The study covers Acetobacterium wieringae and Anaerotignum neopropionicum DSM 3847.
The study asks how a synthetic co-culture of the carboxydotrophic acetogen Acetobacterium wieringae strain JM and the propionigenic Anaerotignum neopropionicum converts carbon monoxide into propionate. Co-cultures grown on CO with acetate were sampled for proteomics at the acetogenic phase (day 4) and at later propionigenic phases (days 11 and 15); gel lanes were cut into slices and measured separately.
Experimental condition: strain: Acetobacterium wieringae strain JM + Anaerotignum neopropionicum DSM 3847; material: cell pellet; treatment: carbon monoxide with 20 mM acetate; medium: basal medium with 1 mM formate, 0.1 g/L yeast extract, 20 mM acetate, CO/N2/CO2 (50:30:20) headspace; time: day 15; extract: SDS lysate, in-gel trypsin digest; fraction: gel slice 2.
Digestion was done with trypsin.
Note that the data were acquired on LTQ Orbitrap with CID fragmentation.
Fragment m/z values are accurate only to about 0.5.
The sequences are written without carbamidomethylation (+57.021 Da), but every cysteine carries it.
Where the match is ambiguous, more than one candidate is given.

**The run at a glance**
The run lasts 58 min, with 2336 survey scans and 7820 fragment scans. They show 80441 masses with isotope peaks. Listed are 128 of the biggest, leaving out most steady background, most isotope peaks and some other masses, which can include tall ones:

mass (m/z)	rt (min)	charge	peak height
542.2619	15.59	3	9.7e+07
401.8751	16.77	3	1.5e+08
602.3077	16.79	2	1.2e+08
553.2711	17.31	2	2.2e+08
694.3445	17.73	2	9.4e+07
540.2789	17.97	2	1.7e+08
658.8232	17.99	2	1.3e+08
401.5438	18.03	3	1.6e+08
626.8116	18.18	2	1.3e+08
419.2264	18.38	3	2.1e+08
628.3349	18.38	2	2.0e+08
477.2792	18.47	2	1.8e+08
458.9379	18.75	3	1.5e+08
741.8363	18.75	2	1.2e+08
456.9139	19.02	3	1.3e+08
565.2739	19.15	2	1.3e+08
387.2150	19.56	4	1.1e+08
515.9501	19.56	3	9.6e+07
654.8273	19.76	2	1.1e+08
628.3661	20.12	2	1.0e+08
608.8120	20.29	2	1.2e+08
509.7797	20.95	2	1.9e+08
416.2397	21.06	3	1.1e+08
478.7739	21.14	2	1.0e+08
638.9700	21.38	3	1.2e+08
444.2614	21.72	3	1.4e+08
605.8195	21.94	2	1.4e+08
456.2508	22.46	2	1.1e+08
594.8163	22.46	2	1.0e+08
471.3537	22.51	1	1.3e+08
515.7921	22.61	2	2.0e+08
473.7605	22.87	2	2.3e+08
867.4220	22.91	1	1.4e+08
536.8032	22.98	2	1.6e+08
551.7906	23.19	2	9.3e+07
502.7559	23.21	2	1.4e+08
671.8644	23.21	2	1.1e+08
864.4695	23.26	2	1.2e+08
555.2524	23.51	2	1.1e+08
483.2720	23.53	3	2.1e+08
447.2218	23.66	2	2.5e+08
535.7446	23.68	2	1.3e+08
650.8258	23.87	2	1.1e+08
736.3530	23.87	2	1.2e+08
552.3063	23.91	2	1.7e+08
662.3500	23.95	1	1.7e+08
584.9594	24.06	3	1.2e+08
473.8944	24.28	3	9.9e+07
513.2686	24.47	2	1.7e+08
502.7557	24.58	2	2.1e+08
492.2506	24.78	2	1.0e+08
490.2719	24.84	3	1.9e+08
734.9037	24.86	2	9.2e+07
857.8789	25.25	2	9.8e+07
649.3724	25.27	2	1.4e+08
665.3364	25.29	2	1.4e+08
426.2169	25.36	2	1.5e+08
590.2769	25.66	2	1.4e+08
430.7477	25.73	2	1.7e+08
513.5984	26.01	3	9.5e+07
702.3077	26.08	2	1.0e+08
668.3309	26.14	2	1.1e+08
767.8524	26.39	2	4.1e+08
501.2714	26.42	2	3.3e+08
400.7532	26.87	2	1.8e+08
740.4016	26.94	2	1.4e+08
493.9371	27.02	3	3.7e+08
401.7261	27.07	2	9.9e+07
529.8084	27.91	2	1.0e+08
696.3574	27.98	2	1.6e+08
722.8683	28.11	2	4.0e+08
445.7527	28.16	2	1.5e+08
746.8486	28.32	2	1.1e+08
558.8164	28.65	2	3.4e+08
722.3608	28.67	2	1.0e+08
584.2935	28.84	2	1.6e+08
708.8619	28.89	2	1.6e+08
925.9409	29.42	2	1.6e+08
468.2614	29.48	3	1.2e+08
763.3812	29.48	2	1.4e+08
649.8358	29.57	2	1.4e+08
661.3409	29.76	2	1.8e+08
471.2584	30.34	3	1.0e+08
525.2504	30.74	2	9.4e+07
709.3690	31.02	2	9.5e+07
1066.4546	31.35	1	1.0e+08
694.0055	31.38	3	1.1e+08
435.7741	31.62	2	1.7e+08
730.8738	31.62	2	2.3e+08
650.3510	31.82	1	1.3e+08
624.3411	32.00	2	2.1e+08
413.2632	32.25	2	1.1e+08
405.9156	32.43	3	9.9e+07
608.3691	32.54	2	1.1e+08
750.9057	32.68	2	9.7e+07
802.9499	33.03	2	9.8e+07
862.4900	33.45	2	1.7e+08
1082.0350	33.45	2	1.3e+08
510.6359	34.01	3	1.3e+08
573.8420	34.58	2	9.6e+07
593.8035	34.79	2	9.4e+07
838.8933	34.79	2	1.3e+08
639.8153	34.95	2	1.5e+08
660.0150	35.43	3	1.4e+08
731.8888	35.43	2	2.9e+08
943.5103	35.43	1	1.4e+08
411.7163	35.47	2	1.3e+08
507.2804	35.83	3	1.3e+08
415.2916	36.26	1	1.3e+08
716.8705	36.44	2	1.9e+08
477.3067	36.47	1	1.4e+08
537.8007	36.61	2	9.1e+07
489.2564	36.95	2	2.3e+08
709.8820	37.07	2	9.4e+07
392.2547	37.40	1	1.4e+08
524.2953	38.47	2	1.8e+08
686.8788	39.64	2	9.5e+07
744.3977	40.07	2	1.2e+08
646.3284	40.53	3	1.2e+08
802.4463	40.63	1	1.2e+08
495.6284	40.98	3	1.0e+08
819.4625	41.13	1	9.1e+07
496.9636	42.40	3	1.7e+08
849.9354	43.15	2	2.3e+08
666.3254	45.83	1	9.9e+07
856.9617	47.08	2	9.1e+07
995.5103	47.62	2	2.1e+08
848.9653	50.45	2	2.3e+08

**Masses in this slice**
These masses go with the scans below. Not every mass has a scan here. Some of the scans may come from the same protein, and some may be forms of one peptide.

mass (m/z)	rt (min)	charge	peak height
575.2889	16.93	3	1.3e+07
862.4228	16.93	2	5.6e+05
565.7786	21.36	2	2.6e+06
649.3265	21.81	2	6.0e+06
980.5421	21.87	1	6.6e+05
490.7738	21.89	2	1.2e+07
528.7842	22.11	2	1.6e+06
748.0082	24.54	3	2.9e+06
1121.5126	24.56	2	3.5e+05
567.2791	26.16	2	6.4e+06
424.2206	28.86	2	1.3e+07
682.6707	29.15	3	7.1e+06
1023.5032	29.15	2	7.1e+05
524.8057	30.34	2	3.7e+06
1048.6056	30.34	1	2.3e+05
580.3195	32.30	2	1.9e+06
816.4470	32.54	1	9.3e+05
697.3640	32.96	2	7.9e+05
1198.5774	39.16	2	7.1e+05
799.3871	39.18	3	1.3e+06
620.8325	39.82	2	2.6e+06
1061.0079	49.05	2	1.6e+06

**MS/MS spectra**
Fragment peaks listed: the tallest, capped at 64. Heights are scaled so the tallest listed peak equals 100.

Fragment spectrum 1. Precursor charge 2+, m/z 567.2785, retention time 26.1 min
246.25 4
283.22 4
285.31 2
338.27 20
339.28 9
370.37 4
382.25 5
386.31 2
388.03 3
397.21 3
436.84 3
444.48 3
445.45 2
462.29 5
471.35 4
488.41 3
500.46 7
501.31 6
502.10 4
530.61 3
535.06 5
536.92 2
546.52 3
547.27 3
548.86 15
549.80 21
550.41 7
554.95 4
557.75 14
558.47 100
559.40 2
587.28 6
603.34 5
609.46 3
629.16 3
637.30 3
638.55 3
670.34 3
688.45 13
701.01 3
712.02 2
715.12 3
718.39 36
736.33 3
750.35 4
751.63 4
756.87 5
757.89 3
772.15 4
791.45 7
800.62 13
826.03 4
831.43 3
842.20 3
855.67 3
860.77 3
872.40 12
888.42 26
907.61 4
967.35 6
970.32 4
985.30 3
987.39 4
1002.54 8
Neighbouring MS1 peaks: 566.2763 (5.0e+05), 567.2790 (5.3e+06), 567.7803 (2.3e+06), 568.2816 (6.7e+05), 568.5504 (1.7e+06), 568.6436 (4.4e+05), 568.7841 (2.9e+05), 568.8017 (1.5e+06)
Best match: MNGIDDELVK
Confidence: near certain
Ions assigned: 246.25 -> y2; 488.41 -> y4; 603.34 -> y5; 718.39 -> y6; 831.43 -> y7; 1002.54 -> y9; 987.39 -> b9; 471.35 -> y4-NH3; 629.16 -> b6-NH3; 888.42 -> b8 or y8; 558.47 -> precursor-H2O++

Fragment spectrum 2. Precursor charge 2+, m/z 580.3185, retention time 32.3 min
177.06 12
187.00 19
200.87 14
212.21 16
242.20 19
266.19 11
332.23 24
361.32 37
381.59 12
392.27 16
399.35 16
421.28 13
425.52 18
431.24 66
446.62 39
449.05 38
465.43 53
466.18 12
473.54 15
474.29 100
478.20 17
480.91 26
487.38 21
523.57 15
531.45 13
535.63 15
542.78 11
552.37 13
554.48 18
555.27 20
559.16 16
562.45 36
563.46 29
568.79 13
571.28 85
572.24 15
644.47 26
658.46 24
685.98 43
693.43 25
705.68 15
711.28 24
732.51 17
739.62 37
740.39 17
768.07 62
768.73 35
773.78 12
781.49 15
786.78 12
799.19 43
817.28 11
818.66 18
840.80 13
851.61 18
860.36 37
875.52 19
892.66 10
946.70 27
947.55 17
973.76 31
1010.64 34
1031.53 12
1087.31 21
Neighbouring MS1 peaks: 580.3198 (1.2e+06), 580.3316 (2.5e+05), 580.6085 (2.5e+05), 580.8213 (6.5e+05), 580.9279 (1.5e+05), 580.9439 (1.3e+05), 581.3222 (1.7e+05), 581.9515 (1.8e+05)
Best match: SVISDAIIEGR
Confidence: near certain
Ions assigned: 361.32 -> y3; 474.29 -> y4; 658.46 -> y6; 860.36 -> y8; 973.76 -> y9; 487.38 -> y9++; 187.00 -> b2; 555.27 -> b6-H2O; 781.49 -> b8-H2O; 571.28 -> precursor-H2O++

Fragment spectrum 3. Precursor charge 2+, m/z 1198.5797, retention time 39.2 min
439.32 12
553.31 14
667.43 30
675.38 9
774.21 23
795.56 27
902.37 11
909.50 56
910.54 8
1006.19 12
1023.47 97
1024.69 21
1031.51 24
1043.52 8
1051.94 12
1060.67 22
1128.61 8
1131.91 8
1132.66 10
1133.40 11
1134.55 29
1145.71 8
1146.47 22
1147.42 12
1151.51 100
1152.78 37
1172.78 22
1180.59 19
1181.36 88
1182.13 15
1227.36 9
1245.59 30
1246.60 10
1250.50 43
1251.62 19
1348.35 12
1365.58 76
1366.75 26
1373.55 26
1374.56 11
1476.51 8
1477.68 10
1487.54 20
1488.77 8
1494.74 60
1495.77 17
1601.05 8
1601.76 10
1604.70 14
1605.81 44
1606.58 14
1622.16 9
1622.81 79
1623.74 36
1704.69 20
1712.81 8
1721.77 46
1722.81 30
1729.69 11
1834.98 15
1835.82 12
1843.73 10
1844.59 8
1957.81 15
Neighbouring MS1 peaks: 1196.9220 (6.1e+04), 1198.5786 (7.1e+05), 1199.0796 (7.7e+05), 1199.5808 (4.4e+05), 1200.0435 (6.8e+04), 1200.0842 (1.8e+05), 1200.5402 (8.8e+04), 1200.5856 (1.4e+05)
Best match: LYGLDIVQEDVQNNQNNYTR
Confidence: near certain
Ions assigned: 439.32 -> y3; 553.31 -> y4; 667.43 -> y5; 795.56 -> y6; 909.50 -> y7; 1023.47 -> y8; 1151.51 -> y9; 1250.50 -> y10; 1365.58 -> y11; 1494.74 -> y12; 1622.81 -> y13; 1721.77 -> y14; 1834.98 -> y15; 1060.67 -> y18++; 675.38 -> b6; 774.21 -> b7; 902.37 -> b8; 1031.51 -> b9; 1146.47 -> b10; 1245.59 -> b11; 1373.55 -> b12; 1487.54 -> b13; 1601.76 -> b14; 1729.69 -> b15; 1843.73 -> b16; 1957.81 -> b17; 1134.55 -> y9-NH3; 1477.68 -> y12-NH3; 1604.70 -> y13-H2O; 1704.69 -> y14-NH3; 1128.61 -> b10-H2O; 1712.81 -> b15-NH3; 1133.40 -> y9-H2O or y19-H2O++; 910.54 -> y7 iso1; 1147.42 -> b10 iso1; 1246.60 -> b11 iso1; 1251.62 -> y10 iso1; 1366.75 -> y11 iso1; 1374.56 -> b12 iso1; 1495.77 -> y12 iso1; 1623.74 -> y13 iso1; 1722.81 -> y14 iso1; 1835.82 -> y15 iso1; 1844.59 -> b16 iso1

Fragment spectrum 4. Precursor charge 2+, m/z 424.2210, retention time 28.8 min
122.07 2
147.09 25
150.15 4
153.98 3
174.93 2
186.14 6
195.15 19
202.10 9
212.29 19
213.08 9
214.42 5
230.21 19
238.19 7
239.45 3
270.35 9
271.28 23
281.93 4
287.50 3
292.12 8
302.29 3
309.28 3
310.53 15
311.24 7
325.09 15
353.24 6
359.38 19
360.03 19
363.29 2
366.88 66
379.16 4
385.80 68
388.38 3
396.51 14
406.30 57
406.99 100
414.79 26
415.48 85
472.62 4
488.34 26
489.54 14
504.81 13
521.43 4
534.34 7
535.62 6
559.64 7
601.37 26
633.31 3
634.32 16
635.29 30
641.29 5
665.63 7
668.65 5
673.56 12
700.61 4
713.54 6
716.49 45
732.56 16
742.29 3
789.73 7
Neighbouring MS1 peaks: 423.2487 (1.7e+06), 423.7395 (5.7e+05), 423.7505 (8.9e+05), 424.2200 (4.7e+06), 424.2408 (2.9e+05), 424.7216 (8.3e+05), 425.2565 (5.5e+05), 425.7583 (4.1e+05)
Best match: MDLEALR
Confidence: toss-up
Ions assigned: 359.38 -> y3; 488.34 -> y4; 601.37 -> y5; 716.49 -> y6; 360.03 -> b3; 673.56 -> b6; 270.35 -> y2-H2O; 271.28 -> y2-NH3; 415.48 -> precursor-H2O++

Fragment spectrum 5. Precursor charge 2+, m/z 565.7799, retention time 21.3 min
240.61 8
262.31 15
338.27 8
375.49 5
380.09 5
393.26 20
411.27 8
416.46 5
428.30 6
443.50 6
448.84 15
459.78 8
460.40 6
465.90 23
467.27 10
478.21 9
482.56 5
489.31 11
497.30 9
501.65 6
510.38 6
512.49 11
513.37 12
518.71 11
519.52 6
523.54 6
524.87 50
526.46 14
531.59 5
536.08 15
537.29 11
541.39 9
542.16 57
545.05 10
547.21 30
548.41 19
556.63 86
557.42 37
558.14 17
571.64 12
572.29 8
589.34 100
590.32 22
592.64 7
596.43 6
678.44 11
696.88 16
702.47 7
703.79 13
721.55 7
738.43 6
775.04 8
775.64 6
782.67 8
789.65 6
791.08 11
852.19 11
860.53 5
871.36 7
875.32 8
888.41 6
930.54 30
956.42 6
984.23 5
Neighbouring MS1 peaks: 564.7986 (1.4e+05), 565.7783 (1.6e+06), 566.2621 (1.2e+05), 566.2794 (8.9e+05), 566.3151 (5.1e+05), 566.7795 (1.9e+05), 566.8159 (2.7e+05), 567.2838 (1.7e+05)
Best match: AENNLPVMDK
Confidence: near certain
Ions assigned: 262.31 -> y2; 393.26 -> y3; 589.34 -> y5; 702.47 -> y6; 930.54 -> y8; 465.90 -> y8++; 542.16 -> b5; 738.43 -> b7; 572.29 -> y5-NH3; 411.27 -> b4-H2O; 721.55 -> b7-NH3; 556.63 -> precursor-H2O++; 590.32 -> y5 iso1

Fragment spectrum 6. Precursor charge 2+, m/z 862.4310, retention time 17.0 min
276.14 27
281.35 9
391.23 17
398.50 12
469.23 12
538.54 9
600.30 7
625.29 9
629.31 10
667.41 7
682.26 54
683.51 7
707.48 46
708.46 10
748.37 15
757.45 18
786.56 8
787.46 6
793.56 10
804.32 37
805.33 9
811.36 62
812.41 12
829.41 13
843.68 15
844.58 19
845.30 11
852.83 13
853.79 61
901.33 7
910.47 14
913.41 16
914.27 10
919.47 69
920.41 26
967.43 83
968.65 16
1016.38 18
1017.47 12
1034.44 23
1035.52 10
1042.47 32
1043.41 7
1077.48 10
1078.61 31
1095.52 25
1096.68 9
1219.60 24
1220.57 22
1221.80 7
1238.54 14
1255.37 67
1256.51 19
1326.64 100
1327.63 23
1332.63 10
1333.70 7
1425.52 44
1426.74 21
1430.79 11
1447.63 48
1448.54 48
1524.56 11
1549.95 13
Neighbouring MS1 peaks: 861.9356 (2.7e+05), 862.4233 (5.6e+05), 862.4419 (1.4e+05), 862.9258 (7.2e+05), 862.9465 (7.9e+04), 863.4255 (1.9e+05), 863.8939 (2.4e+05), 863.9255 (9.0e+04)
Best match: KAVVACQGVEGSYAER
Confidence: near certain
Ions assigned: 625.29 -> y5; 682.26 -> y6; 811.36 -> y7; 910.47 -> y8; 967.43 -> y9; 1095.52 -> y10; 1255.37 -> y11; 1326.64 -> y12; 1425.52 -> y13; 1524.56 -> y14; 469.23 -> b5; 629.31 -> b6; 757.45 -> b7; 913.41 -> b9; 1042.47 -> b10; 1077.48 -> y10-H2O; 1238.54 -> y11-NH3; 1332.63 -> b13-NH3; 853.79 -> precursor-H2O++; 812.41 -> y7 iso1; 914.27 -> b9 iso1; 1043.41 -> b10 iso1; 1096.68 -> y10 iso1; 1256.51 -> y11 iso1; 1327.63 -> y12 iso1; 1333.70 -> b13-NH3 iso1

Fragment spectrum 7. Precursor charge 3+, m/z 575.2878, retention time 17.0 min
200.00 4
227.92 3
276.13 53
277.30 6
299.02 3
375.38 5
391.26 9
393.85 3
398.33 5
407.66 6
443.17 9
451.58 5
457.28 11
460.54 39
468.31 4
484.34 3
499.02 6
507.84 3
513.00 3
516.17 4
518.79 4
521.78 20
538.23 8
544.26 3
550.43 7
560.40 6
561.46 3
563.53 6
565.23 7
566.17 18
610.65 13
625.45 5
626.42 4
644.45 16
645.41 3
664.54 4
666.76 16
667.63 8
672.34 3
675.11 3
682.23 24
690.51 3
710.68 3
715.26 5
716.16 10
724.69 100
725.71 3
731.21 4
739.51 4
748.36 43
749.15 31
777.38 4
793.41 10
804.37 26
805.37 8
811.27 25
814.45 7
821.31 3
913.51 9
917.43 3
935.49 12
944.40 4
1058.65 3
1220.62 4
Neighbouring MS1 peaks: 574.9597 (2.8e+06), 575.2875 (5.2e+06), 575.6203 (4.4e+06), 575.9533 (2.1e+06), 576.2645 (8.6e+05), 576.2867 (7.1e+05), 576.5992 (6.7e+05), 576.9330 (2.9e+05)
Same neutral mass as scan 6, in a different charge state and at about the same time. Recurring here: that scan's b9, y5, y6 and y7.
Best match: KAVVACQGVEGSYAER
Confidence: near certain
Ions assigned: 538.23 -> y4; 625.45 -> y5; 682.23 -> y6; 811.27 -> y7; 484.34 -> y9++; 398.33 -> b4; 814.45 -> b8; 407.66 -> b8++; 913.51 -> b9; 457.28 -> b9++; 521.78 -> b10++; 550.43 -> b11++; 793.41 -> y7-H2O; 666.76 -> b13-NH3++ or b13-H2O++

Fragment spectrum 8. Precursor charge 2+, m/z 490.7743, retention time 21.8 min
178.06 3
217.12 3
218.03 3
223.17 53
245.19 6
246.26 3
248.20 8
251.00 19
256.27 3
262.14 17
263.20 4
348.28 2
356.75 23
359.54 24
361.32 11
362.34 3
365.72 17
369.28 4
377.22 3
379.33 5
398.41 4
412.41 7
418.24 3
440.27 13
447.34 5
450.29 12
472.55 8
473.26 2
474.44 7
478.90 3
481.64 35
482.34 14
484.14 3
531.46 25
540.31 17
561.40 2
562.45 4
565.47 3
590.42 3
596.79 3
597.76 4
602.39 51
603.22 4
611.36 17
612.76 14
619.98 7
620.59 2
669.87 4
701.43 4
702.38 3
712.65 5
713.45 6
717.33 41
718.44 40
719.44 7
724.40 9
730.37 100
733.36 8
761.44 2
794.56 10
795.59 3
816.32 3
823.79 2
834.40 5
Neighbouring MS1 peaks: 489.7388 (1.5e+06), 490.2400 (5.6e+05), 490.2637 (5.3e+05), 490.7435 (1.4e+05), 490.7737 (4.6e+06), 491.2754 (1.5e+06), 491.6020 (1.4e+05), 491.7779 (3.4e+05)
Best match: SYQAGLLTK
Confidence: near certain
Ions assigned: 248.20 -> y2; 361.32 -> y3; 474.44 -> y4; 531.46 -> y5; 602.39 -> y6; 730.37 -> y7; 365.72 -> y7++; 251.00 -> b2; 450.29 -> b4; 733.36 -> b7; 834.40 -> b8; 713.45 -> y7-NH3; 356.75 -> y7-H2O++; 223.17 -> a2; 481.64 -> precursor-H2O++

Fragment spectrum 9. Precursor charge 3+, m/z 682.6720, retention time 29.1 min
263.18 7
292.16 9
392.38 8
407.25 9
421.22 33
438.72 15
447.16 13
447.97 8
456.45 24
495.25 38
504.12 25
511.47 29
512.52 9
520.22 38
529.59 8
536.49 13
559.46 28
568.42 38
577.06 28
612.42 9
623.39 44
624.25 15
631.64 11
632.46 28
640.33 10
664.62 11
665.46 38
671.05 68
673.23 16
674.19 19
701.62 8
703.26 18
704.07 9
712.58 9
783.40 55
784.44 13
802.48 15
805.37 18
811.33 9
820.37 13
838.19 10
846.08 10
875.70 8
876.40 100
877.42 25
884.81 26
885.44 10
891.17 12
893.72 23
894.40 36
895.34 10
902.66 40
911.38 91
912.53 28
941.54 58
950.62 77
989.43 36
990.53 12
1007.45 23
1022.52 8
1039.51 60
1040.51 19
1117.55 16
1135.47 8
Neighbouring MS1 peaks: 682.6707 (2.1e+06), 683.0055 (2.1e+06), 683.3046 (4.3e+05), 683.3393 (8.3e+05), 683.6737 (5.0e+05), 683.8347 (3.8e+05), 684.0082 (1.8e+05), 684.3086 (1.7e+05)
Best match: EIISHDQALQQCSEFLK
Confidence: near certain
Ions assigned: 407.25 -> y3; 623.39 -> y5; 783.40 -> y6; 392.38 -> y6++; 911.38 -> y7; 456.45 -> y7++; 1039.51 -> y8; 520.22 -> y8++; 577.06 -> y9++; 612.42 -> y10++; 802.48 -> y13++; 846.08 -> y14++; 902.66 -> y15++; 1007.45 -> b9; 568.42 -> b10++; 632.46 -> b11++; 712.58 -> b12++; 820.37 -> b14++; 950.62 -> b16++; 1022.52 -> y8-NH3; 805.37 -> b7-H2O; 876.40 -> b8-H2O; 438.72 -> b8-H2O++; 495.25 -> b9-H2O++; 1117.55 -> b10-H2O; 559.46 -> b10-H2O++; 941.54 -> b16-H2O++; 894.40 -> b8 or b15++; 624.25 -> y5 iso1; 784.44 -> y6 iso1; 877.42 -> b8-H2O iso1; 912.53 -> y7 iso1; 1040.51 -> y8 iso1

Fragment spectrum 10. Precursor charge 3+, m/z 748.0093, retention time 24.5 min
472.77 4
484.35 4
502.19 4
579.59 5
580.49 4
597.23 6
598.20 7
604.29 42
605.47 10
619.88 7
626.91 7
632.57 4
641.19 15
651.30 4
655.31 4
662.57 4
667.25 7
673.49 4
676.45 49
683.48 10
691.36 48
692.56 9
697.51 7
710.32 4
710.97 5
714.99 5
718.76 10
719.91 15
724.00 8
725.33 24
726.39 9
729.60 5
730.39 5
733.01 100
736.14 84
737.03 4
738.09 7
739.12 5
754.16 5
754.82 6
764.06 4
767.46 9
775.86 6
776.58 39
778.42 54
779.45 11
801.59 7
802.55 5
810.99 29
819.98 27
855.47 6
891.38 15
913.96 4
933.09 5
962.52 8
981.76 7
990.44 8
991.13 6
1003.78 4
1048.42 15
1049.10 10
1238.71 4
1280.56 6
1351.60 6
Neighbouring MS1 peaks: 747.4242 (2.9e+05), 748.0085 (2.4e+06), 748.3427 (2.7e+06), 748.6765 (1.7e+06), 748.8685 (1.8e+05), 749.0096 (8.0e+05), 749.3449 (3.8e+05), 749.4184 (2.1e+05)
Best match: YVAECDRSDIAALSSPECAK
Confidence: near certain
Ions assigned: 604.29 -> y5; 691.36 -> y6; 778.42 -> y7; 891.38 -> y8; 962.52 -> y9; 990.44 -> y18++; 1280.56 -> b11; 641.19 -> b11++; 1351.60 -> b12; 676.45 -> b12++; 733.01 -> b13++; 776.58 -> b14++; 819.98 -> b15++; 933.09 -> b17++; 1048.42 -> b19++; 767.46 -> b14-H2O++; 710.32 -> a6; 692.56 -> y6 iso1; 779.45 -> y7 iso1

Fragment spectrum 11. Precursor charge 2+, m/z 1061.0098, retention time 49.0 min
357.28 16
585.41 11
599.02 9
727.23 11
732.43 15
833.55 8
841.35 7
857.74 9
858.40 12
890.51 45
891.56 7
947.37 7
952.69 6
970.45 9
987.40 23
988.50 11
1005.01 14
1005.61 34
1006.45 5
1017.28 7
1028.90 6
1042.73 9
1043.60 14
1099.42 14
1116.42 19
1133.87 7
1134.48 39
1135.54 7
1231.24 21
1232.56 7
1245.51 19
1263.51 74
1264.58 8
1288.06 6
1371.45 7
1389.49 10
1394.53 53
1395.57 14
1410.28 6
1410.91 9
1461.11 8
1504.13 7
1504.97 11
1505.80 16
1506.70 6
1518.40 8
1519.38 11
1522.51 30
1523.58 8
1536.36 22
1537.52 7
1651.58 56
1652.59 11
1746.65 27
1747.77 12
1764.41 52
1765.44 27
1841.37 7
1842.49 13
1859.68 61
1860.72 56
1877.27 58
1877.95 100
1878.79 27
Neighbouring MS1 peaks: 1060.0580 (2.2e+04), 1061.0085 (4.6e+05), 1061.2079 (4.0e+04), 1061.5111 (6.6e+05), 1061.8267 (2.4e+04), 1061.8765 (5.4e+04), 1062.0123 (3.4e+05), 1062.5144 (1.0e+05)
Best match: LNELEQMEEDGTFDLLPK
Confidence: near certain
Ions assigned: 585.41 -> y5; 732.43 -> y6; 833.55 -> y7; 890.51 -> y8; 1005.61 -> y9; 1134.48 -> y10; 1263.51 -> y11; 1394.53 -> y12; 1522.51 -> y13; 947.37 -> y16++; 599.02 -> b5; 727.23 -> b6; 858.40 -> b7; 987.40 -> b8; 1116.42 -> b9; 1231.24 -> b10; 1389.49 -> b12; 1536.36 -> b13; 1877.95 -> b16; 1245.51 -> y11-H2O; 841.35 -> b7-NH3; 970.45 -> b8-NH3; 1099.42 -> b9-NH3; 1371.45 -> b12-H2O; 1518.40 -> b13-H2O; 1859.68 -> b16-H2O; 357.28 -> y3 or b3; 1651.58 -> y14 or b14; 1746.65 -> b15-H2O or y15-H2O; 1764.41 -> y15 or b15; 891.56 -> y8 iso1; 988.50 -> b8 iso1; 1006.45 -> y9 iso1; 1135.54 -> y10 iso1; 1264.58 -> y11 iso1; 1395.57 -> y12 iso1; 1523.58 -> y13 iso1; 1537.52 -> b13 iso1; 1860.72 -> b16-H2O iso1; 1878.79 -> b16 iso1

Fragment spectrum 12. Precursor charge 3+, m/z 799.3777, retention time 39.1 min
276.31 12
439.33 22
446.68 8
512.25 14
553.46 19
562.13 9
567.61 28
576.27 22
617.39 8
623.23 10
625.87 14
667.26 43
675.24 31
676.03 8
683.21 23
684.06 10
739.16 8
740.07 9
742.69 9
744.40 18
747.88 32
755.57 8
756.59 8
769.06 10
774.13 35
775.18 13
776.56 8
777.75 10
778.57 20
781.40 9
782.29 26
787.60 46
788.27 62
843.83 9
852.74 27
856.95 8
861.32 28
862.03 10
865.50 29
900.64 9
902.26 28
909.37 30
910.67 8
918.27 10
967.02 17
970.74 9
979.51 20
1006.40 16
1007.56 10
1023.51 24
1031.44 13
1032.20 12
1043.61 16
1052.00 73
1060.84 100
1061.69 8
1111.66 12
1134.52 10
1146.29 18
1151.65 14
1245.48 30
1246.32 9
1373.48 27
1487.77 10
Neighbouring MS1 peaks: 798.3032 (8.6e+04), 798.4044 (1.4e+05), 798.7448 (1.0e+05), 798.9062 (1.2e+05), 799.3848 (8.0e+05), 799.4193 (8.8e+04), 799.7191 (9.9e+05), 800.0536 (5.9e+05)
The same neutral mass as scan 3, in a different charge state and at about the same time. Shared peaks include that scan's b10, b11, b12, b13, y3, y5, y7 and y9.
Best match: LYGLDIVQEDVQNNQNNYTR
Confidence: very likely
Ions assigned: 439.33 -> y3; 667.26 -> y5; 909.37 -> y7; 512.25 -> y8++; 1151.65 -> y9; 576.27 -> y9++; 625.87 -> y10++; 683.21 -> y11++; 747.88 -> y12++; 861.32 -> y14++; 918.27 -> y15++; 562.13 -> b5; 675.24 -> b6; 774.13 -> b7; 902.26 -> b8; 1031.44 -> b9; 1146.29 -> b10; 1245.48 -> b11; 623.23 -> b11++; 1373.48 -> b12; 1487.77 -> b13; 744.40 -> b13++; 865.50 -> b15++; 979.51 -> b17++; 1111.66 -> b19++; 1006.40 -> y8-NH3; 1052.00 -> b18-H2O++; 1023.51 -> y8 or y17-NH3++; 1060.84 -> b18++ or y18++; 775.18 -> b7 iso1; 1007.56 -> y8-NH3 iso1; 1246.32 -> b11 iso1

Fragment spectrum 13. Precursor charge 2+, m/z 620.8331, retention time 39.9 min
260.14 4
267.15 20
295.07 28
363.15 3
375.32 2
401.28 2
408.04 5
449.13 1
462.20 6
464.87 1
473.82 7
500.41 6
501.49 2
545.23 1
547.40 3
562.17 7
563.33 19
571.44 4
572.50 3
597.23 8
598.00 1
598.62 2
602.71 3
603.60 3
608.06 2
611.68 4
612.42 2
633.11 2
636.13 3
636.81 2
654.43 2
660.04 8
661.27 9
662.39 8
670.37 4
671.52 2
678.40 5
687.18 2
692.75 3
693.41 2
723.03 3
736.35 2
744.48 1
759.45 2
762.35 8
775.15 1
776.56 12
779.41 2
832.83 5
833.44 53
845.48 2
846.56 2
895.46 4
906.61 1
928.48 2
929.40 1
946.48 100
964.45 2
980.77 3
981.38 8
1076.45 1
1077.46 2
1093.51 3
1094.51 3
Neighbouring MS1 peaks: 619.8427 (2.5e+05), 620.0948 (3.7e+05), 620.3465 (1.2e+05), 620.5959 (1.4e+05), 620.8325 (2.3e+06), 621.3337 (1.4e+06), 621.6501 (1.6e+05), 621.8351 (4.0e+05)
Best match: FFLGNVTSDLK
Confidence: near certain
Ions assigned: 260.14 -> y2; 462.20 -> y4; 563.33 -> y5; 776.56 -> y7; 833.44 -> y8; 946.48 -> y9; 473.82 -> y9++; 1093.51 -> y10; 547.40 -> y10++; 295.07 -> b2; 678.40 -> b6; 981.38 -> b9; 562.17 -> b5-NH3; 661.27 -> b6-NH3; 762.35 -> b7-NH3; 267.15 -> a2

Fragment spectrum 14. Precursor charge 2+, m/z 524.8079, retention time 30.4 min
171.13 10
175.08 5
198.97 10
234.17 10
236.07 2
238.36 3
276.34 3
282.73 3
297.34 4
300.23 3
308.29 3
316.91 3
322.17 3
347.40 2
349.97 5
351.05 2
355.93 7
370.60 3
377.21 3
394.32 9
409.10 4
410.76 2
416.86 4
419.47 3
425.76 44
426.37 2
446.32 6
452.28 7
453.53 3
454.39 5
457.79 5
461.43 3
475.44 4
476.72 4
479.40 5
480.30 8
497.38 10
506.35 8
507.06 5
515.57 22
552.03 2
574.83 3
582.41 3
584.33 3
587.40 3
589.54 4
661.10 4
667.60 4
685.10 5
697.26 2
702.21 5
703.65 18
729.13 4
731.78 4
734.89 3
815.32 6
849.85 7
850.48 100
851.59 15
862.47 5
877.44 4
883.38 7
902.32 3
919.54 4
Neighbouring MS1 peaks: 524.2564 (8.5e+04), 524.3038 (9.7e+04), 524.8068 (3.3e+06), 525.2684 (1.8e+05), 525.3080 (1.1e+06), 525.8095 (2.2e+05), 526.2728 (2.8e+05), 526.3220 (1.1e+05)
Best match: VVFEQVLSK
Confidence: very likely
Ions assigned: 234.17 -> y2; 347.40 -> y3; 446.32 -> y4; 703.65 -> y6; 850.48 -> y7; 425.76 -> y7++; 198.97 -> b2; 171.13 -> a2; 515.57 -> precursor-H2O++; 851.59 -> y7 iso1

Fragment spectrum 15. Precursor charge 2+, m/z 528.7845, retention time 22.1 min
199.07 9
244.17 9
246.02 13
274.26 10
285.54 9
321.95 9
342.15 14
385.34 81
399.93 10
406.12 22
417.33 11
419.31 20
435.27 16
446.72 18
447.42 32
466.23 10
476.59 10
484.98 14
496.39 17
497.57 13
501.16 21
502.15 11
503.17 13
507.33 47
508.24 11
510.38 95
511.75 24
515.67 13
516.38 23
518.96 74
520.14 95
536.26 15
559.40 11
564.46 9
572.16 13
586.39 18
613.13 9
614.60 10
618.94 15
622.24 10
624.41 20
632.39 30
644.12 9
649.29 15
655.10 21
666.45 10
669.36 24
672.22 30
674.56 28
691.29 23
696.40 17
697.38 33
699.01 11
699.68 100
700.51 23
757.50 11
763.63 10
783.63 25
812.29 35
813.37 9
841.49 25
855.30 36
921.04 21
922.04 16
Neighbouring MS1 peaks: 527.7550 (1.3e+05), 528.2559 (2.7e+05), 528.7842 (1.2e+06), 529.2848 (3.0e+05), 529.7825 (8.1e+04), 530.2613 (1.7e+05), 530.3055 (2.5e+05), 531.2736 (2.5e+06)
Best match: unassigned

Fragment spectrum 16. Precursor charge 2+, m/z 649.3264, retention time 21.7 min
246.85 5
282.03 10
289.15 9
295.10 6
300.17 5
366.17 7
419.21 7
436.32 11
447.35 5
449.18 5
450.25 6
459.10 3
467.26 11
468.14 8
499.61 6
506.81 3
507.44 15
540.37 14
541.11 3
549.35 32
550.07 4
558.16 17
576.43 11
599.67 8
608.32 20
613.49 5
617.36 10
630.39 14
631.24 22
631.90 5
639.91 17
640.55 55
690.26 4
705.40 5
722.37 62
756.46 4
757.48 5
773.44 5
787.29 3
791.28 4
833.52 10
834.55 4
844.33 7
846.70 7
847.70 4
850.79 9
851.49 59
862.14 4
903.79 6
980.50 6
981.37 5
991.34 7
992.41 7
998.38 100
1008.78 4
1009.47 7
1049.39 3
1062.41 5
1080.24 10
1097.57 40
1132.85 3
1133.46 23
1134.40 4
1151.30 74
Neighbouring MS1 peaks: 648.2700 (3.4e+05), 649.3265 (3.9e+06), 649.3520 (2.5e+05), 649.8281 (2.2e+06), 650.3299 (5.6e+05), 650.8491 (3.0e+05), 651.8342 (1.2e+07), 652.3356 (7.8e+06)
Best match: VTVFENTAM[Oxidation]AAK
Confidence: near certain
Ions assigned: 289.15 -> y3; 436.32 -> y4; 507.44 -> y5; 608.32 -> y6; 722.37 -> y7; 851.49 -> y8; 998.38 -> y9; 1097.57 -> y10; 549.35 -> y10++; 599.67 -> y11++; 300.17 -> b3; 447.35 -> b4; 576.43 -> b5; 690.26 -> b6; 791.28 -> b7; 1009.47 -> b9; 1151.30 -> b11; 705.40 -> y7-NH3; 833.52 -> y8-H2O; 980.50 -> y9-H2O; 540.37 -> y10-H2O++; 282.03 -> b3-H2O; 558.16 -> b5-H2O; 773.44 -> b7-H2O; 844.33 -> b8-H2O; 991.34 -> b9-H2O; 992.41 -> b9-NH3; 1062.41 -> b10-H2O; 1133.46 -> b11-H2O; 640.55 -> precursor-H2O++; 834.55 -> y8-H2O iso1

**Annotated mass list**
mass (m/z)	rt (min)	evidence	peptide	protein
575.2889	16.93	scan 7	KAVVACQGVEGSYAER	pheA
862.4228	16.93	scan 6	KAVVACQGVEGSYAER	pheA
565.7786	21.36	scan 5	AENNLPVMDK	pheA
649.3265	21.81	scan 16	VTVFENTAM[Oxidation]AAK	pheA
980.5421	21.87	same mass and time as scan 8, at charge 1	SYQAGLLTK	pheA
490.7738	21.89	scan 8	SYQAGLLTK	pheA
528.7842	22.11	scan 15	unassigned	-
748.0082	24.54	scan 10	YVAECDRSDIAALSSPECAK	pheA
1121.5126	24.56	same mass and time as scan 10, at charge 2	YVAECDRSDIAALSSPECAK	pheA
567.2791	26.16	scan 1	MNGIDDELVK	pheA
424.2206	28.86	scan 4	MDLEALR (uncertain)	pheA, if the peptide is right
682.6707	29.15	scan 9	EIISHDQALQQCSEFLK	pheA
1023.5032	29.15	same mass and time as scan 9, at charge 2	EIISHDQALQQCSEFLK	pheA
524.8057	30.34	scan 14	VVFEQVLSK	LytR family transcriptional regulator (A0A5D0WSW3)
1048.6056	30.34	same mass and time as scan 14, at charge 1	VVFEQVLSK	LytR family transcriptional regulator (A0A5D0WSW3)
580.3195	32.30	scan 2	SVISDAIIEGR	rpsB
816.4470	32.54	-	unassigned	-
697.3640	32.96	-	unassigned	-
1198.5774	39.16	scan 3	LYGLDIVQEDVQNNQNNYTR	pheA
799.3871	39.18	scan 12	LYGLDIVQEDVQNNQNNYTR	pheA
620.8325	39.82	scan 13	FFLGNVTSDLK	LytR family transcriptional regulator (A0A5D0WSW3)
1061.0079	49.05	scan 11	LNELEQMEEDGTFDLLPK	rpsB

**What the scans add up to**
- Scans 1, 3, 5, 6, 7, 8, 9, 10, 12 and 16: 8 peptides of Bifunctional chorismate mutase/prephenate dehydratase (pheA, A0A136WFM1, Anaerotignum neopropionicum). These scans cover residues 10-19, 36-45, 80-88, 110-125, 208-224 and 231-282 of its 379 residues. Scan 4 may belong here too.
- Scans 2 and 11: 2 peptides of Small ribosomal subunit protein uS2 (rpsB, A0A1F2PE05, Acetobacterium wieringae). These scans cover residues 114-131 and 215-225 of its 262 residues.
- Scans 13 and 14: 2 peptides of LytR family transcriptional regulator (FXB42_04345, A0A5D0WSW3, Acetobacterium wieringae). These scans cover residues 94-104 and 292-300 of its 420 residues.